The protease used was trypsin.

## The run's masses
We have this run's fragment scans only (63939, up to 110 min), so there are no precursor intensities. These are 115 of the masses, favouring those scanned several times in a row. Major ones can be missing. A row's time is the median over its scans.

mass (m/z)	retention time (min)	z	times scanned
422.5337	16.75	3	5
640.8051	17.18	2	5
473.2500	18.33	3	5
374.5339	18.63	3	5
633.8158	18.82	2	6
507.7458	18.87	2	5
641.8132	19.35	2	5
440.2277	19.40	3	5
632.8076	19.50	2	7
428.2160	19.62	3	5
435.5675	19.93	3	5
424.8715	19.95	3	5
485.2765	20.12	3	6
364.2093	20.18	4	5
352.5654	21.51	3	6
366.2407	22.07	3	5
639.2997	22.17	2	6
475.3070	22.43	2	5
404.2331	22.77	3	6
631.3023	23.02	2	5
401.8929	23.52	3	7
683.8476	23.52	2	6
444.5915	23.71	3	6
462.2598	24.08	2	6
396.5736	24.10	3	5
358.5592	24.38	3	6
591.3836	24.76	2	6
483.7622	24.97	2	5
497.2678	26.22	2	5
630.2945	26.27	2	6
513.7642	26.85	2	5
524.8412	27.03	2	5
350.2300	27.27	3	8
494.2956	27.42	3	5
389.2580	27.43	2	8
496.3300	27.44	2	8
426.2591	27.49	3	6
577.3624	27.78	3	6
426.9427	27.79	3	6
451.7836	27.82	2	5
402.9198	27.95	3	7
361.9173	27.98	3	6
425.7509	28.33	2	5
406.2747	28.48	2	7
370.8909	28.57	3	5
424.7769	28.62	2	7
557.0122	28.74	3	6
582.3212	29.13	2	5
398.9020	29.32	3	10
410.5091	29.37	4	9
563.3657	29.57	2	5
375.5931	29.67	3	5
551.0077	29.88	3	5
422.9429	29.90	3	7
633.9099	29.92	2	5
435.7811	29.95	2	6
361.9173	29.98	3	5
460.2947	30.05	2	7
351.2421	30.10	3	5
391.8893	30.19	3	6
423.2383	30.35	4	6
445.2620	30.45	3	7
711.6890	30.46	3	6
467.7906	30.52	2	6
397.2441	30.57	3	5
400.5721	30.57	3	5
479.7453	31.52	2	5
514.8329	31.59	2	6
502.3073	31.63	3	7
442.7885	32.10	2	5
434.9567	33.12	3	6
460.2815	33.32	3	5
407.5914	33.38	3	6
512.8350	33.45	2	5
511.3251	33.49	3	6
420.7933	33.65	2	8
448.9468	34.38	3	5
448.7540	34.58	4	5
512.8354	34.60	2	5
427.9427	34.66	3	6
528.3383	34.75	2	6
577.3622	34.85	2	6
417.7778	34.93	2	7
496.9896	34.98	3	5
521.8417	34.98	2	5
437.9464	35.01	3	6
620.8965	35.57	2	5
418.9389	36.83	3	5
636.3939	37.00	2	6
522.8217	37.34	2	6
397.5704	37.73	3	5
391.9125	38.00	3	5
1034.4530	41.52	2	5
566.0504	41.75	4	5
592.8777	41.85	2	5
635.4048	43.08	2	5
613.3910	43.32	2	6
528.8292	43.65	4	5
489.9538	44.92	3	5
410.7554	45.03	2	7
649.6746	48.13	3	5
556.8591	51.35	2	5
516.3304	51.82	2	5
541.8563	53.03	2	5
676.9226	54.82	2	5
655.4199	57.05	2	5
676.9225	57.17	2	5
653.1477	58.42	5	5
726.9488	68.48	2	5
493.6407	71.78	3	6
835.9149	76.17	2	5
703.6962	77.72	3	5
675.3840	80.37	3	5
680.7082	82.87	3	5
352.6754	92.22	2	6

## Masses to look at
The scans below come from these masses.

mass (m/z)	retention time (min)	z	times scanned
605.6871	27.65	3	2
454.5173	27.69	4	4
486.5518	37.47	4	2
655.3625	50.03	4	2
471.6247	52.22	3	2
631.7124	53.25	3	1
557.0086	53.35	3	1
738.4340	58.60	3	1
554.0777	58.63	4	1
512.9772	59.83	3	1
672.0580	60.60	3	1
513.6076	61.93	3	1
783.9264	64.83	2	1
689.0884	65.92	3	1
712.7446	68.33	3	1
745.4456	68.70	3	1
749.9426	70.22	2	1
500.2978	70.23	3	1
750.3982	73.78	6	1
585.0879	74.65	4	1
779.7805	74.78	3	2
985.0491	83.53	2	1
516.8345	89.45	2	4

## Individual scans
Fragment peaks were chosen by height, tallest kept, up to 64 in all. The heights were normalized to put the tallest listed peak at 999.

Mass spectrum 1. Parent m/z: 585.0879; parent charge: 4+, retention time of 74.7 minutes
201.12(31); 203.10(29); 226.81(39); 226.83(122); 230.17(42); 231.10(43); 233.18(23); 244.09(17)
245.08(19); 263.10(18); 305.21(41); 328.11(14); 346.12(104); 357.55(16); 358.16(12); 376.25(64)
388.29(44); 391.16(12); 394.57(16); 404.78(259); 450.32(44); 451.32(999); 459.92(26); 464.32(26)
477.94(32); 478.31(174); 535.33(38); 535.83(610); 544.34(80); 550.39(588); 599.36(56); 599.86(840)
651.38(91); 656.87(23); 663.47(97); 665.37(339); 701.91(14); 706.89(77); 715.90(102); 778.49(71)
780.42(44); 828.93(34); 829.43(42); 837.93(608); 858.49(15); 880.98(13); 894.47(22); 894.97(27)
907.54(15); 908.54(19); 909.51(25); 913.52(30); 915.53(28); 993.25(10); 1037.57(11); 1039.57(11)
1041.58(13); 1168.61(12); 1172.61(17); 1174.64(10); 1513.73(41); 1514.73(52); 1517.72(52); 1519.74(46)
Ions assigned:
y1 451.32
y2 550.39
y3 663.47
y4 778.49
y5 907.54
b1 376.25
b2++ 404.78
b3++ 478.31
b4++ 535.83
b5++ 599.86
b6++ 665.37
b7++ 715.90
b8++ 780.42
b9++ 837.93
b10++ 894.47
b6-NH3++ 656.87
b7-H2O++ 706.89
b9-H2O++ 828.93
b9-NH3++ 829.43
int TE-CO 203.10
int TE 231.10
int DQ 244.09
int ED 245.08
int FD 263.10
int TED-H2O 328.11
int TED 346.12
int EDL 358.16
int FDQ 391.16
whole tag 305.21
b10++ 13C 894.97
Match: (+304.21)-AK(+304.21)FDQMTEDLVK(+304.21) (prob. 99%)

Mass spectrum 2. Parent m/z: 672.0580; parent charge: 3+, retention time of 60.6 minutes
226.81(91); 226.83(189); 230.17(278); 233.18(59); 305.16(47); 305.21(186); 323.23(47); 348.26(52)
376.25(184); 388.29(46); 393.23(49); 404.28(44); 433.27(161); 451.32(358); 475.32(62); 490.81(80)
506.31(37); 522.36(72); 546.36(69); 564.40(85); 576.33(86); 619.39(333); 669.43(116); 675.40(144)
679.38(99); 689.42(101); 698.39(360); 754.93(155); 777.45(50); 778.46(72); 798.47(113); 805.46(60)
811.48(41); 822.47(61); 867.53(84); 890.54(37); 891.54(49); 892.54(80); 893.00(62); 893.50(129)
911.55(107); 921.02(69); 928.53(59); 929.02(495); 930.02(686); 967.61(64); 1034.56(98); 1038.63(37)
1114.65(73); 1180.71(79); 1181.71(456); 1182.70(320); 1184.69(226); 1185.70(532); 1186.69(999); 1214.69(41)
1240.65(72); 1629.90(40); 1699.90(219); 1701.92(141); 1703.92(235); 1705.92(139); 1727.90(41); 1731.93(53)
Ions assigned:
y3 393.23
y4 506.31
y5 619.39
y7 805.46
y9 1034.56
y11++ 798.47
b3++ 490.81
b7++ 698.39
b8++ 754.93
b9++ 811.48
y2-NH3 305.16
whole tag 305.21
Match: (+304.21)-NK(+304.21)ETQADIIAFR (prob. 90%)
Apparently also in the isolation window: (+304.21)-AAVEAFK(+304.21), charge 2, m/z 672.41; its peaks: y1 451.32, b3 546.36, y3 669.43, b4 675.40, b6 893.50

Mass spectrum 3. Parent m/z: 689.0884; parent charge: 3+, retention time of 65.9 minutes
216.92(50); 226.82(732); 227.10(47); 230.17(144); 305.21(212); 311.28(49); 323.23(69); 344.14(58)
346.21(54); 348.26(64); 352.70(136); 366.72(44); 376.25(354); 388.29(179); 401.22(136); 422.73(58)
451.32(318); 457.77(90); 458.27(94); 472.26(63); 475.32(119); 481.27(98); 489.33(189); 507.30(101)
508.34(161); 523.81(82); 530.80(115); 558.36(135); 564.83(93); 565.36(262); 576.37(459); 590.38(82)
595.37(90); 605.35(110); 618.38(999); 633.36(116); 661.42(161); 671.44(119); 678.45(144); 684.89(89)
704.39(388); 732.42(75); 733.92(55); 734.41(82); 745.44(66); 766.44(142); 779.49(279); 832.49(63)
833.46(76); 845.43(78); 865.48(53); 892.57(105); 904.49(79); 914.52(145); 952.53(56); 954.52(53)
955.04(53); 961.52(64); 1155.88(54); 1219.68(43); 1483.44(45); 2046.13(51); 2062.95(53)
Ions assigned:
y1 451.32
y2 565.36
y3 678.45
y4 779.49
y5 892.57
b5 832.49
b6 961.52
b6++ 481.27
b7++ 530.80
y3-NH3 661.42
b6-H2O++ 472.26
whole tag 305.21
Match: VQGK(+304.21)DEVILTLNK(+304.21) (prob. 99%)

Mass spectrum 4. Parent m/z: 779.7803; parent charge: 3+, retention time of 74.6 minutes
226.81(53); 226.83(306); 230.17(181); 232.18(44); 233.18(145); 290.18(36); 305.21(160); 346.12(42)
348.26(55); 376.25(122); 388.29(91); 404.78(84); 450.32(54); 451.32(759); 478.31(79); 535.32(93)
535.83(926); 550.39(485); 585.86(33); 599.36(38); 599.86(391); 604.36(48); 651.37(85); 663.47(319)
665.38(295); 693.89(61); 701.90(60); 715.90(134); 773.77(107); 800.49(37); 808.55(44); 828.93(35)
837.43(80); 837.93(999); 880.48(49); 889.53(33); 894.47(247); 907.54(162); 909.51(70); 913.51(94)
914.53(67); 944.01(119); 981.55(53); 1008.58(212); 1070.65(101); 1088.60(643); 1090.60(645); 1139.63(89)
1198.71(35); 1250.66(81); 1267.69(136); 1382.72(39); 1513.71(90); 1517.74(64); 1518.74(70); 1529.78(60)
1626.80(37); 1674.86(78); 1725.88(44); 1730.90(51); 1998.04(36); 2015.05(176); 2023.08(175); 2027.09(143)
The same neutral mass as scan 1, at another charge and at about the same time. Shared peaks include that scan's b6++, b7++, b9++, b10++, y1, y2, y3 and y5.
Ions assigned:
y1 451.32
y2 550.39
y3 663.47
y5 907.54
y6 1008.58
y7 1139.63
y8 1267.69
y9 1382.72
y10 1529.78
y11++ 981.55
b1 376.25
b2 808.55
b2++ 404.78
b3++ 478.31
b4 1070.65
b4++ 535.83
b5 1198.71
b5++ 599.86
b6++ 665.38
b7++ 715.90
b9 1674.86
b9++ 837.93
b10++ 894.47
b11++ 944.01
y5-H2O 889.53
y8-NH3 1250.66
b9-H2O++ 828.93
a1 348.26
precursor-H2O+++ 773.77
int TED 346.12
whole tag 305.21
Match: (+304.21)-AK(+304.21)FDQMTEDLVK(+304.21) (prob. 99%)

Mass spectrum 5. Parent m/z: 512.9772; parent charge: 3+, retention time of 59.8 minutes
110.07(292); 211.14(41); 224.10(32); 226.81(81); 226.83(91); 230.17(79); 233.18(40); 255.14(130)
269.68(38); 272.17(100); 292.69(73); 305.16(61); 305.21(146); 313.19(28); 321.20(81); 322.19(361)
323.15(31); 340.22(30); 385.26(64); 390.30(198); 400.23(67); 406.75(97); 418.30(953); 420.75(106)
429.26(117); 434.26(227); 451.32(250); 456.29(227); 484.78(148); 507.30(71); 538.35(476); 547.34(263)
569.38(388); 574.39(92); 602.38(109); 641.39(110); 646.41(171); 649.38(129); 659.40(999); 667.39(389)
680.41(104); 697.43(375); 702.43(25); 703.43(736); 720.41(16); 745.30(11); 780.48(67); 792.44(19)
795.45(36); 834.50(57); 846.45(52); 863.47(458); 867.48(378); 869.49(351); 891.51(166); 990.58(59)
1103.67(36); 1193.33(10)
Ions assigned:
y2 272.17
y3 385.26
y4 456.29
y5 569.38
y6 697.43
y7 834.50
y8 891.51
y9 990.58
y10 1103.67
b1 434.26
b2 547.34
b3 646.41
b4 703.43
b5++ 420.75
b6++ 484.78
y2-NH3 255.14
y6-NH3 680.41
precursor-NH3+++ 507.30
int QLA 313.19
int GHQ 323.15
imm(H) 110.07
whole tag 305.21
Match: (+304.21)-ELVGHQLALPR (prob. 99%)

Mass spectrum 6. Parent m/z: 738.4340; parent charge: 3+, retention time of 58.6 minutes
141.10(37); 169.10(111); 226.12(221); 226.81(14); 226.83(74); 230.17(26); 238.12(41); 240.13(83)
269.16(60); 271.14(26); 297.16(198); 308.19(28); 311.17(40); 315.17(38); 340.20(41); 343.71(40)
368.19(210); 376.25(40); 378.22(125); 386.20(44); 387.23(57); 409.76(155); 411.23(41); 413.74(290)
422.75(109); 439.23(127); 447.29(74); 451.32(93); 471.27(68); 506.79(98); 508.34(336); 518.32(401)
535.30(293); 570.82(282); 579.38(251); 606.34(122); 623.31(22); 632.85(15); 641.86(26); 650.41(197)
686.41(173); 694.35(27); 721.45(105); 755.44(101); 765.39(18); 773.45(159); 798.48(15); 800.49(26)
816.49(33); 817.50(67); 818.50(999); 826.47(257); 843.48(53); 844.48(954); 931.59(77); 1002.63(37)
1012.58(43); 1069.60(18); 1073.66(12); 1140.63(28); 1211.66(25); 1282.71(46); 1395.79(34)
Ions assigned:
y1 451.32
y2 508.34
y3 579.38
y4 650.41
y5 721.45
y6 818.50
y6++ 409.76
y7 931.59
y8 1002.63
y9 1073.66
b1 376.25
b2 447.29
b3 518.32
b5 686.41
b6 773.45
b7 844.48
b9 1012.58
b10 1069.60
b11 1140.63
b12 1211.66
b13 1282.71
b14 1395.79
b6-H2O 755.44
b7-H2O 826.47
a7 816.49
int AP-CO 141.10
int AP 169.10
int PAG 226.12
int AAP 240.13
int AGAA 271.14
int APAG 297.16
int AAPA 311.17
int PAGAA 368.19
int PAGAAA 439.23
Match: (+304.21)-AAAPASAPAGAAALPAAAGK(+304.21) (prob. 99%)

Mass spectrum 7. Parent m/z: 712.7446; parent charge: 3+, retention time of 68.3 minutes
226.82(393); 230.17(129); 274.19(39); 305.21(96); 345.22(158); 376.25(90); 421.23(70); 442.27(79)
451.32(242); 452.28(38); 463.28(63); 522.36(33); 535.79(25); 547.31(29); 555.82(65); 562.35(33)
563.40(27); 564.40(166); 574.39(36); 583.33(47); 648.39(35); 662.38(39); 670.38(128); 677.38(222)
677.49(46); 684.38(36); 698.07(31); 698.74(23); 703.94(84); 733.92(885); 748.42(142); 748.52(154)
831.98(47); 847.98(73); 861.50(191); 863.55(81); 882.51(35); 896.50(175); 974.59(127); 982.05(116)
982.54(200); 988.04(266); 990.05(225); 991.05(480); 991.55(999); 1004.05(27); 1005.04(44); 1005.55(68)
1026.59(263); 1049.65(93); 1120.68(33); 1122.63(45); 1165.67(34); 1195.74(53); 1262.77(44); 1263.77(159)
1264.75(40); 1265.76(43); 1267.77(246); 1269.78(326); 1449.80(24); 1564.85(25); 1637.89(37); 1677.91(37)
Ions assigned:
y3 345.22
y9 1026.59
y11++ 648.39
y13++ 733.92
y15++ 847.98
b1 442.27
b3 670.38
b5++ 421.23
b7++ 555.82
b12++ 831.98
b13++ 896.50
y10-NH3 1165.67
y13-NH3 1449.80
y14-NH3 1564.85
y15-NH3 1677.91
b7-NH3++ 547.31
whole tag 305.21
Match: (+304.21)-HLDGNIRPQTILELGR (prob. 90%)
Apparently also in the isolation window: (+304.21)-ASVDAILK(+304.21), charge 2, m/z 712.95; its peaks: y1 451.32, b2 463.28, b3 562.35, y2 564.40, b4 677.38, y3 677.49, b5 748.42, y4 748.52, b6 861.50, y5 863.55, b7 974.59, y7 1049.65

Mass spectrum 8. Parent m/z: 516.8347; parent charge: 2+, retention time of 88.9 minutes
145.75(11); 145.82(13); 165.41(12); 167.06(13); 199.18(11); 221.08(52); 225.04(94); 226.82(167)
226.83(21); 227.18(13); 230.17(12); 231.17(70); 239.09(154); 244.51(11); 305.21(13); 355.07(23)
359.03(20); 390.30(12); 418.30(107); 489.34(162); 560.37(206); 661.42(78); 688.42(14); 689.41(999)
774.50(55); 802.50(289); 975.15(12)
Ions assigned:
y2 231.17
b1 418.30
b2 489.34
b3 560.37
b4 689.41
b5 802.50
a1 390.30
a4 661.42
a5 774.50
int LL-CO 199.18
int LL 227.18
whole tag 305.21
Match: (+304.21)-LAAELLV (prob. 60%); or another sequence or form (prob. 40%)

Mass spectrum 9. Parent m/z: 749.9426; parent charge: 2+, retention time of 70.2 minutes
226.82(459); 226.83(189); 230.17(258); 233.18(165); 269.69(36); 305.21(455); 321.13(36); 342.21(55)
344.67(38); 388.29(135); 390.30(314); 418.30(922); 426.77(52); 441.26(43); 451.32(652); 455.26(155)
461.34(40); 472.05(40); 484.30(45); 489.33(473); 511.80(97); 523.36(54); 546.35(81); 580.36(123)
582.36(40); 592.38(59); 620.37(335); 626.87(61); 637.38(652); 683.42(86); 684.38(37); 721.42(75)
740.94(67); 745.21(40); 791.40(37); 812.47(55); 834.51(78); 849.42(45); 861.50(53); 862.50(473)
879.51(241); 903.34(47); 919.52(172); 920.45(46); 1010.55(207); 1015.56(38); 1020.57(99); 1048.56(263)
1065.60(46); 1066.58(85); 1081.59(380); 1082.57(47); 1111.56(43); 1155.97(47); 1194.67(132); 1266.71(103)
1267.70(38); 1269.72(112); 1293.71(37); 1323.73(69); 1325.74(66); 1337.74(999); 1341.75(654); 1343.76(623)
Ions assigned:
y1 451.32
y2 580.36
y3 637.38
y5 879.51
y6 1010.55
y7 1081.59
b1 418.30
b2 489.33
b3 620.37
b5 862.50
b6 919.52
b7 1048.56
y5-H2O 861.50
a1 390.30
a2 461.34
a3 592.38
a5 834.51
a7 1020.57
precursor-H2O++ 740.94
whole tag 305.21
Match: (+304.21)-LAMELGEK(+304.21) (prob. 98%)

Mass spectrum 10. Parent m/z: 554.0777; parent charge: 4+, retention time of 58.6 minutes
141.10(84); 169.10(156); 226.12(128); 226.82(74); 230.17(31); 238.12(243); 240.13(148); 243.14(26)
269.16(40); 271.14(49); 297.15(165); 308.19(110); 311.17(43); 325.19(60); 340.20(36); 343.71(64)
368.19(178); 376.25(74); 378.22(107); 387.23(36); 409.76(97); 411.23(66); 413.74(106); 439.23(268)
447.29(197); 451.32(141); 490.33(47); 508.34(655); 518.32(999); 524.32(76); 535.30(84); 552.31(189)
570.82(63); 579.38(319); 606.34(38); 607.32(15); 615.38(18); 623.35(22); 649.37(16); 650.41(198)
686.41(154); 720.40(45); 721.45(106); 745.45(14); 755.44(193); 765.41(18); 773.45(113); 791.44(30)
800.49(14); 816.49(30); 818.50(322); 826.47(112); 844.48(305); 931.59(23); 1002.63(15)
The same neutral mass as scan 6, in a different charge state and at about the same time. Recurring here: scan 6's y2, y3, y4, y5, y6, y6++, y7 and y8.
Ions assigned:
y1 451.32
y2 508.34
y3 579.38
y4 650.41
y5 721.45
y6 818.50
y6++ 409.76
y7 931.59
y8 1002.63
b1 376.25
b2 447.29
b3 518.32
b4 615.38
b5 686.41
b6 773.45
b7 844.48
b6-H2O 755.44
b7-H2O 826.47
a3 490.33
a6 745.45
a7 816.49
int AP-CO 141.10
int AP 169.10
int PAG 226.12
int AAP 240.13
int AGAA 271.14
int APAG 297.15
int AAPA 311.17
int PAGAA 368.19
int PAGAAA 439.23
Match: (+304.21)-AAAPASAPAGAAALPAAAGK(+304.21) (prob. 99%)

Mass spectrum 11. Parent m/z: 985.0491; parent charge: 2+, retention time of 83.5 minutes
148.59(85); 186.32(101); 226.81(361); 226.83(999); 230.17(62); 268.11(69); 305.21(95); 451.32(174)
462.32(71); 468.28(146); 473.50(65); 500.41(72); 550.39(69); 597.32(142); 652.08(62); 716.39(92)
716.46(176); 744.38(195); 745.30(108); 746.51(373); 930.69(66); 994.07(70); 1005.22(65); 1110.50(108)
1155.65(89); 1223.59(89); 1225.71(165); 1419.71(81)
Ions assigned:
y1 451.32
y2 550.39
y4 746.51
y9 1225.71
b1 468.28
b2 597.32
b3 744.38
b7 1110.50
b8 1223.59
b10 1419.71
a3 716.39
whole tag 305.21
Match: (+304.21)-YEFPGD(-18.01)DIPVVK(+304.21) (prob. 45%); or (+304.21)-YEFPGDD(-18.01)IPVVK(+304.21) (prob. 45%)
The fragments leave the site open.

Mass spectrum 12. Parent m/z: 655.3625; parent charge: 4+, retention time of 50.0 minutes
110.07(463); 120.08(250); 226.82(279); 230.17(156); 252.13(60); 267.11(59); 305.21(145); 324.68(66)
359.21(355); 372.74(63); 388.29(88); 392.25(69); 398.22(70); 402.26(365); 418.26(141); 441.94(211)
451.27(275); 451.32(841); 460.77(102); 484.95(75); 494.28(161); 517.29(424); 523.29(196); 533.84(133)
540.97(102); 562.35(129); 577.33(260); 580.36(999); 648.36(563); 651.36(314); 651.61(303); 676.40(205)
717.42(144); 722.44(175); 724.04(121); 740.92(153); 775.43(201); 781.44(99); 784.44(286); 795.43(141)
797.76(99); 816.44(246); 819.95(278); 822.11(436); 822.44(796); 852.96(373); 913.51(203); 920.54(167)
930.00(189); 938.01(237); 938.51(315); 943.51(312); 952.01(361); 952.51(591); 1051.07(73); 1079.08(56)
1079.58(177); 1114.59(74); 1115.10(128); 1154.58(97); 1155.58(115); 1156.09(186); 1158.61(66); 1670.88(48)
Ions assigned:
y1 451.32
y2 580.36
y3 717.42
y3++ 359.21
b1 392.25
b4 577.33
b5 648.36
b6 795.43
y2-H2O 562.35
imm(H) 110.07
imm(F) 120.08
whole tag 305.21
Match: (+304.21)-SAGGAFANINRPVSGPTHEK(+304.21) (prob. 90%)

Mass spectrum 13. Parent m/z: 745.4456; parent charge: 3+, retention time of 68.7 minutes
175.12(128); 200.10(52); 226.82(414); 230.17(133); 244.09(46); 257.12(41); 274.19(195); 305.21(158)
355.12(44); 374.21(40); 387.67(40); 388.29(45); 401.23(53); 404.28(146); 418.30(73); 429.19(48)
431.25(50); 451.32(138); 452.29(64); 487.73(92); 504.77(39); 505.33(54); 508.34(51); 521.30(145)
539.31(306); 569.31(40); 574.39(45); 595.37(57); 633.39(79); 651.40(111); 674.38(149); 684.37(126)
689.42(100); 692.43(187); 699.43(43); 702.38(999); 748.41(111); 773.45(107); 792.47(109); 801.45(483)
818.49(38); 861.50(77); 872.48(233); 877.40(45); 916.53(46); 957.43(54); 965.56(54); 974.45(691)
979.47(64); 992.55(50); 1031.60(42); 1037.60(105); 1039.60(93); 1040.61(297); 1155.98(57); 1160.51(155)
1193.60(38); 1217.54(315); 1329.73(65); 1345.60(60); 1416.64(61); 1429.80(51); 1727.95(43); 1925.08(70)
Ions assigned:
y1 451.32
y3 651.40
y8++ 773.45
b1 404.28
b3 574.39
b4 689.42
b6 965.56
b7++ 699.43
b9++ 792.47
y3-H2O 633.39
y4-H2O 748.41
whole tag 305.21
Match: (+304.21)-VVADLYK(+304.21)ADAEK(+304.21) (prob. 90%)

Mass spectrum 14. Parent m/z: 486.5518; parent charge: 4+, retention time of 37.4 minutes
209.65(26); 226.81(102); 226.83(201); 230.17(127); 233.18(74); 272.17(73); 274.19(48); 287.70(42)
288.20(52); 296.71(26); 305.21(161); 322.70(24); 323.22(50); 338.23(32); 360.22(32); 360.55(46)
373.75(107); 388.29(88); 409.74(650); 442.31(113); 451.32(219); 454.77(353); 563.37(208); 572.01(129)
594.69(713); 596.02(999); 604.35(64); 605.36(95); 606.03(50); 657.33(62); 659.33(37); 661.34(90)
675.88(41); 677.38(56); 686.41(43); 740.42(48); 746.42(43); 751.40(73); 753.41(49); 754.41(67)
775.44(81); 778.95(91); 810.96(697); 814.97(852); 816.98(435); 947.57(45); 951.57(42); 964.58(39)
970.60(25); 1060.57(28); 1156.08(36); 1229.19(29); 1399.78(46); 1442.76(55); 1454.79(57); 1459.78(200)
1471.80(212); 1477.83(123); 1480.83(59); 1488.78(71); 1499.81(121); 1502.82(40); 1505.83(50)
Ions assigned:
y1 451.32
y2++ 442.31
y4++ 563.37
b2++ 287.70
b4++ 409.74
b6 1060.57
b3-NH3 686.41
whole tag 305.21
Match: (+304.21)-LREDQNK(+304.21)K(+304.21) (prob. 90%)

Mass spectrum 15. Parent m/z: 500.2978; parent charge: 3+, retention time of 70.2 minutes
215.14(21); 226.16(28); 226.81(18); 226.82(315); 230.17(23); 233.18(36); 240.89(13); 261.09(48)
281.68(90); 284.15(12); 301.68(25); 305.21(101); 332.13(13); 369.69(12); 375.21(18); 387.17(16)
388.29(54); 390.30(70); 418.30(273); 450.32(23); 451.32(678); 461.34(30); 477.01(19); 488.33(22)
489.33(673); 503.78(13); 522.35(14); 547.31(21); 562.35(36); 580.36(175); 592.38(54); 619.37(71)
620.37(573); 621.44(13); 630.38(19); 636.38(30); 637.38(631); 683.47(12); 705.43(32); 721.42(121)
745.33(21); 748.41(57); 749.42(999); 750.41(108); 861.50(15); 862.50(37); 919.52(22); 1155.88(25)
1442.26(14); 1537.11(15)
Same neutral mass as scan 9, in a different charge state and at about the same time. Recurring here: that scan's b1, b2, b3, b5, b6, y1, y2 and y3.
Ions assigned:
y1 451.32
y1++ 226.16
y2 580.36
y3 637.38
b1 418.30
b2 489.33
b3 620.37
b4 749.42
b5 862.50
b6 919.52
y2-H2O 562.35
y2-H2O++ 281.68
y3-H2O 619.37
y5-H2O 861.50
a1 390.30
a2 461.34
a3 592.38
a4 721.42
int ME 261.09
int AME 332.13
whole tag 305.21
Match: (+304.21)-LAMELGEK(+304.21) (prob. 99%)

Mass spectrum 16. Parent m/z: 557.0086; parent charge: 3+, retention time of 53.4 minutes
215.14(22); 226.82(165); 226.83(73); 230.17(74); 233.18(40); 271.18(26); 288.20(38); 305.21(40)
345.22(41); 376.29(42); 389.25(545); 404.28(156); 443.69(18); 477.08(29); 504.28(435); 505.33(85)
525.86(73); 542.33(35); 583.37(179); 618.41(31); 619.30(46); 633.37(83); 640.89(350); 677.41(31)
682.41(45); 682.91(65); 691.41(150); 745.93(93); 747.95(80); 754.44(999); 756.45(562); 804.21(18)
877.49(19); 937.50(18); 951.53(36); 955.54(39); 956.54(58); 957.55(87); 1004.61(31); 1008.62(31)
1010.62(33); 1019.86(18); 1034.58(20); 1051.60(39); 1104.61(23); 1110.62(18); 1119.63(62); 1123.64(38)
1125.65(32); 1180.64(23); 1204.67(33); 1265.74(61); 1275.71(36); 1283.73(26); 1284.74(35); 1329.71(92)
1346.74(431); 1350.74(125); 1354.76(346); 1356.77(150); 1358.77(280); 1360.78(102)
Ions assigned:
y2 288.20
y3 389.25
y4 504.28
y5 619.30
y6 1051.60
y8 1265.74
y8++ 633.37
b1 404.28
b2 505.33
b3 618.41
b4++ 525.86
b5++ 583.37
b6++ 640.89
b7++ 691.41
b8++ 747.95
y2-NH3 271.18
y6-NH3 1034.58
b7-H2O++ 682.41
a1 376.29
whole tag 305.21
b7-H2O++ 13C 682.91
Match: (+304.21)-VTIK(+304.21)DDTIR (prob. 99%)

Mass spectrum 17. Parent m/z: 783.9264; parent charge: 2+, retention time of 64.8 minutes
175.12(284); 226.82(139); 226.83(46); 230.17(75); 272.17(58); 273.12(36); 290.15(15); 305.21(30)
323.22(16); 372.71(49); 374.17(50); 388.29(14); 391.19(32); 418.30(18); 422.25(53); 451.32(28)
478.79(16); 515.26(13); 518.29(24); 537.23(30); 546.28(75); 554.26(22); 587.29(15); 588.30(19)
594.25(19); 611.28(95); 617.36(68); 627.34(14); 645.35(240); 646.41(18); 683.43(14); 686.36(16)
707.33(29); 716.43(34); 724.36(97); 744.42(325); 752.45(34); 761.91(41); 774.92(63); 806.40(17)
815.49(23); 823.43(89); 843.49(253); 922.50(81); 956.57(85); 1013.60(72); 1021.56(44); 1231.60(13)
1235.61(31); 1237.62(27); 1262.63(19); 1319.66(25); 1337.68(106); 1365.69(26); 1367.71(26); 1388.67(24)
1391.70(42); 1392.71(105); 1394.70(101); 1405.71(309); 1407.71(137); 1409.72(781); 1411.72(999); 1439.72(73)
Ions assigned:
y1 175.12
y2 290.15
y3 391.19
y4 554.26
y5 611.28
y6 724.36
y7 823.43
y8 922.50
y9 1021.56
b3 546.28
b4 645.35
b5 744.42
b6 843.49
b7 956.57
b8 1013.60
y2-NH3 273.12
y3-NH3 374.17
y4-NH3 537.23
y5-NH3 594.25
y6-NH3 707.33
y7-NH3 806.40
b4-H2O 627.34
a3 518.29
a4 617.36
a5 716.43
a6 815.49
precursor-H2O++ 774.92
whole tag 305.21
Match: (+304.21)-D(-18.01)GSVVVLGYTDR (prob. 55%); or (+304.21)-DGS(-18.01)VVVLGYTDR (prob. 30%)
The fragments leave the site open.

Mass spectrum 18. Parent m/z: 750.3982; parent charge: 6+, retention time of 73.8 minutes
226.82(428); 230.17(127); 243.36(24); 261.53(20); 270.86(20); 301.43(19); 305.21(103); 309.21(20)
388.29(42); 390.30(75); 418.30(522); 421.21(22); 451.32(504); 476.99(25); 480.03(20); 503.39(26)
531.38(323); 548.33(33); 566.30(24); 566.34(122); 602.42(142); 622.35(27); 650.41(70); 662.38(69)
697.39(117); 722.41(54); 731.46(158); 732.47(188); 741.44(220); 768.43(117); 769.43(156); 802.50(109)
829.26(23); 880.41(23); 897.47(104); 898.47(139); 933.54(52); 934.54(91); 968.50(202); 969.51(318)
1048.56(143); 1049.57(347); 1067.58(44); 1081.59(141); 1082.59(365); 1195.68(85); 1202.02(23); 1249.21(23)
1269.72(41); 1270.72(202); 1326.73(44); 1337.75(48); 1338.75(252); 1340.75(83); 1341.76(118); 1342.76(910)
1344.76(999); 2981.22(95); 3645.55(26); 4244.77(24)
Ions assigned: nothing assigned
Match: no confident match
Part of the spectrum fits: (+304.21)-LIAEAMDK(+304.21), charge 2, m/z 749.94; its peaks: y1 451.32, b2 531.38, y2 566.34, b3 602.42, y3 697.39, b4 731.46, y4 768.43, b5 802.50, y5 897.47, b6 933.54, y6 968.50, y7 1081.59

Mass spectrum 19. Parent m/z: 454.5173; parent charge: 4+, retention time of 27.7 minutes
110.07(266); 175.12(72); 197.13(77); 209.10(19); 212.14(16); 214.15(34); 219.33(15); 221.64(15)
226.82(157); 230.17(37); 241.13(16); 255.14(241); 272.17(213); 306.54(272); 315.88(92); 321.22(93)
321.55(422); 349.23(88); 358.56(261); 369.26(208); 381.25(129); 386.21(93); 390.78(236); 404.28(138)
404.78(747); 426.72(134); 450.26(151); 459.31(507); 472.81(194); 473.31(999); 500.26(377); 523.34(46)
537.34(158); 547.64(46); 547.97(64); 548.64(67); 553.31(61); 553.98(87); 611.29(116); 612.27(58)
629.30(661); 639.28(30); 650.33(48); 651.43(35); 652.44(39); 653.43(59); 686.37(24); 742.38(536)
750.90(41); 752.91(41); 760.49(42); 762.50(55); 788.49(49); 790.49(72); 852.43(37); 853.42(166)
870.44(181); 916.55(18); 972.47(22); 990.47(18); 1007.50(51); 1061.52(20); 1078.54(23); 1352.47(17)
Ions assigned:
y1 175.12
y2 272.17
y3 386.21
y4 500.26
y5 629.30
y6 742.38
y7 870.44
y8 1007.50
y9 1078.54
b1++ 369.26
b2++ 404.78
b3++ 473.31
b3+++ 315.88
b4++ 537.34
b4+++ 358.56
y2-NH3 255.14
y5-H2O 611.29
y5-NH3 612.27
y7-H2O 852.43
y7-NH3 853.42
y7-H2O++ 426.72
y8-NH3 990.47
y9-NH3 1061.52
precursor-NH3++++ 450.26
int AH 209.10
imm(H) 110.07
Match: (+304.21)-K(+304.21)AHQIENNPR (prob. 99%)

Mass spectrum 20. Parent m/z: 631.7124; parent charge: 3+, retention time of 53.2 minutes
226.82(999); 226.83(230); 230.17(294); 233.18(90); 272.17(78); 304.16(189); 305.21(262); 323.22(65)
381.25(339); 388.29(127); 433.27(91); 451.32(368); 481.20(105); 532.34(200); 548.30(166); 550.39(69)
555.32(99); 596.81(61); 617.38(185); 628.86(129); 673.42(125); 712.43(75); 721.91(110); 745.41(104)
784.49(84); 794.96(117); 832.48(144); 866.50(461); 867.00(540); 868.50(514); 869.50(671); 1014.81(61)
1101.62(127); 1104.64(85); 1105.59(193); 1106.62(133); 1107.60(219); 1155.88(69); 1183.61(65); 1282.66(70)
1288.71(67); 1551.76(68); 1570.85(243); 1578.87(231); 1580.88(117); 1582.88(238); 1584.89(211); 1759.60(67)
Ions assigned:
y1 451.32
y2 550.39
y4 784.49
y6++ 673.42
b1 433.27
b2 548.30
b4++ 555.32
b5++ 628.86
b7++ 721.91
whole tag 305.21
Match: (+304.21)-QDK(+304.21)EFSVK(+304.21) (prob. 90%)

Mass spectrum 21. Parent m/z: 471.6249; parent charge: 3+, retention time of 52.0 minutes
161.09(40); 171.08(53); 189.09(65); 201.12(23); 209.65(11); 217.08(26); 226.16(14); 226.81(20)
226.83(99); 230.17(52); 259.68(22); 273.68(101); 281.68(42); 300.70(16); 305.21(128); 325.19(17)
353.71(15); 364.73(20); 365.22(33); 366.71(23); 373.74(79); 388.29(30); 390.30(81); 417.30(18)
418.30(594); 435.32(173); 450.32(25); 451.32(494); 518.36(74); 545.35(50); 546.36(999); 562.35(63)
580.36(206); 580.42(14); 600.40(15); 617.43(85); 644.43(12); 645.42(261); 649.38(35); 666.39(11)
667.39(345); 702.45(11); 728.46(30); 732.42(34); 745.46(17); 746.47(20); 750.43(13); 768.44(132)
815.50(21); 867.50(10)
Ions assigned:
y1 451.32
y1++ 226.16
y2 580.36
y3 667.39
y4 768.44
b1 418.30
b2 546.36
b3 645.42
b4 746.47
y2-H2O 562.35
y2-H2O++ 281.68
y3-H2O 649.38
y3-H2O++ 325.19
y4-H2O 750.43
b4-H2O 728.46
b5-H2O 815.50
a1 390.30
a2 518.36
a3 617.43
int TS-CO 161.09
int TS-H2O 171.08
int TS 189.09
int VT 201.12
int SE 217.08
whole tag 305.21
Match: (+304.21)-LQVTSEK(+304.21) (prob. 99%)

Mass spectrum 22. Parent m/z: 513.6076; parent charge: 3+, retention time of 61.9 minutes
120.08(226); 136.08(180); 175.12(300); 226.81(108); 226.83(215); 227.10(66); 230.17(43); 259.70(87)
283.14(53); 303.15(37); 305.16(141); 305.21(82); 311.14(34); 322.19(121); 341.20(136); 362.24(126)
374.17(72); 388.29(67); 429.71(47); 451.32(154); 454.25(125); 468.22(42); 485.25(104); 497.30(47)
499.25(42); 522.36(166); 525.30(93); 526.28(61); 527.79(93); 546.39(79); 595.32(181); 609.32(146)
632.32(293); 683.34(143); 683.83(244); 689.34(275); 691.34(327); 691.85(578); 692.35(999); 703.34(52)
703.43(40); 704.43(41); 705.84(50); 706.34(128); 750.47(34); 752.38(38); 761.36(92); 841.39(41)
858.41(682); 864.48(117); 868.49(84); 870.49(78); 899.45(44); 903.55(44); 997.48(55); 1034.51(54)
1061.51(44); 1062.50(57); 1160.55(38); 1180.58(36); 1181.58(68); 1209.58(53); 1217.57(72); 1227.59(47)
Ions assigned:
y1 175.12
y2 322.19
y3 485.25
y4 632.32
y5 761.36
y6 858.41
y6++ 429.71
b1 362.24
b2 525.30
b3++ 341.20
b5++ 454.25
b6++ 527.79
b7++ 609.32
y2-NH3 305.16
y3-NH3 468.22
y6-NH3 841.39
y7-NH3 997.48
y7-NH3++ 499.25
y8-NH3 1160.55
a2 497.30
int PQ(+0.98)F 374.17
imm(F) 120.08
imm(Y) 136.08
whole tag 305.21
Match: (+304.21)-GYRPQ(+0.98)FYFR (prob. 99%)

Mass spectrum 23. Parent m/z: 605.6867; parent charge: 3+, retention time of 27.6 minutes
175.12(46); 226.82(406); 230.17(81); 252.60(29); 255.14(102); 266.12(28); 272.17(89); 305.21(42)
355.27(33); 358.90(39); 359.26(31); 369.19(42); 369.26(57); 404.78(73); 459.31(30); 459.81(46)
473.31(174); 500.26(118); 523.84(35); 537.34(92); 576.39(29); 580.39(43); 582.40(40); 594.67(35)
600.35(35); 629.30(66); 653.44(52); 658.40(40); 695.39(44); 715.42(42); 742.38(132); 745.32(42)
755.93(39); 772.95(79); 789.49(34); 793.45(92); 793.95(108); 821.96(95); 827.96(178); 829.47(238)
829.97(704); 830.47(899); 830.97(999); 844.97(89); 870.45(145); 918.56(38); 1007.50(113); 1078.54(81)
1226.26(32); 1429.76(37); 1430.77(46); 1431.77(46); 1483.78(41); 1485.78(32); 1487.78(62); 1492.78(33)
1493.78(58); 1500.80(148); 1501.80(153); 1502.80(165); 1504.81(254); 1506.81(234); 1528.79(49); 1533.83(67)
Same neutral mass as scan 19, at another charge and at about the same time. The peaks in common include scan 19's y1, y2, y4, y5, y6, y7, y8 and y9.
Ions assigned:
y1 175.12
y2 272.17
y4 500.26
y5 629.30
y6 742.38
y7 870.45
y8 1007.50
y9 1078.54
b1++ 369.26
b2++ 404.78
b3++ 473.31
b4++ 537.34
b6++ 658.40
b7++ 715.42
y2-NH3 255.14
y3-NH3 369.19
whole tag 305.21
Match: (+304.21)-K(+304.21)AHQIENNPR (prob. 99%)

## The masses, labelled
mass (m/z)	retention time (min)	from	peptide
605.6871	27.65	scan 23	(+304.21)-K(+304.21)AHQIENNPR
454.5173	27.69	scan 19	(+304.21)-K(+304.21)AHQIENNPR
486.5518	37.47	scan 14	(+304.21)-LREDQNK(+304.21)K(+304.21)
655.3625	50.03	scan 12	(+304.21)-SAGGAFANINRPVSGPTHEK(+304.21)
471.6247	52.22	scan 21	(+304.21)-LQVTSEK(+304.21)
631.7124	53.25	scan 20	(+304.21)-QDK(+304.21)EFSVK(+304.21)
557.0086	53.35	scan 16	(+304.21)-VTIK(+304.21)DDTIR
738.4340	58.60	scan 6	(+304.21)-AAAPASAPAGAAALPAAAGK(+304.21)
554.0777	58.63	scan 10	(+304.21)-AAAPASAPAGAAALPAAAGK(+304.21)
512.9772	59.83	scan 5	(+304.21)-ELVGHQLALPR
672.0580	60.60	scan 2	(+304.21)-NK(+304.21)ETQADIIAFR
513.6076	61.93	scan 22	(+304.21)-GYRPQ(+0.98)FYFR
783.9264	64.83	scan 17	(+304.21)-D(-18.01)GSVVVLGYTDR (site uncertain)
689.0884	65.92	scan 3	VQGK(+304.21)DEVILTLNK(+304.21)
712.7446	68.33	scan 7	(+304.21)-HLDGNIRPQTILELGR
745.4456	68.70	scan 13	(+304.21)-VVADLYK(+304.21)ADAEK(+304.21)
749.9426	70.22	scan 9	(+304.21)-LAMELGEK(+304.21)
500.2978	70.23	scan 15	(+304.21)-LAMELGEK(+304.21)
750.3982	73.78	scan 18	unknown
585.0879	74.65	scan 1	(+304.21)-AK(+304.21)FDQMTEDLVK(+304.21)
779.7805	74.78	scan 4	(+304.21)-AK(+304.21)FDQMTEDLVK(+304.21)
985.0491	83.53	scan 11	(+304.21)-YEFPGD(-18.01)DIPVVK(+304.21) (site uncertain)
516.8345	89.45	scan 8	(+304.21)-LAAELLV (uncertain)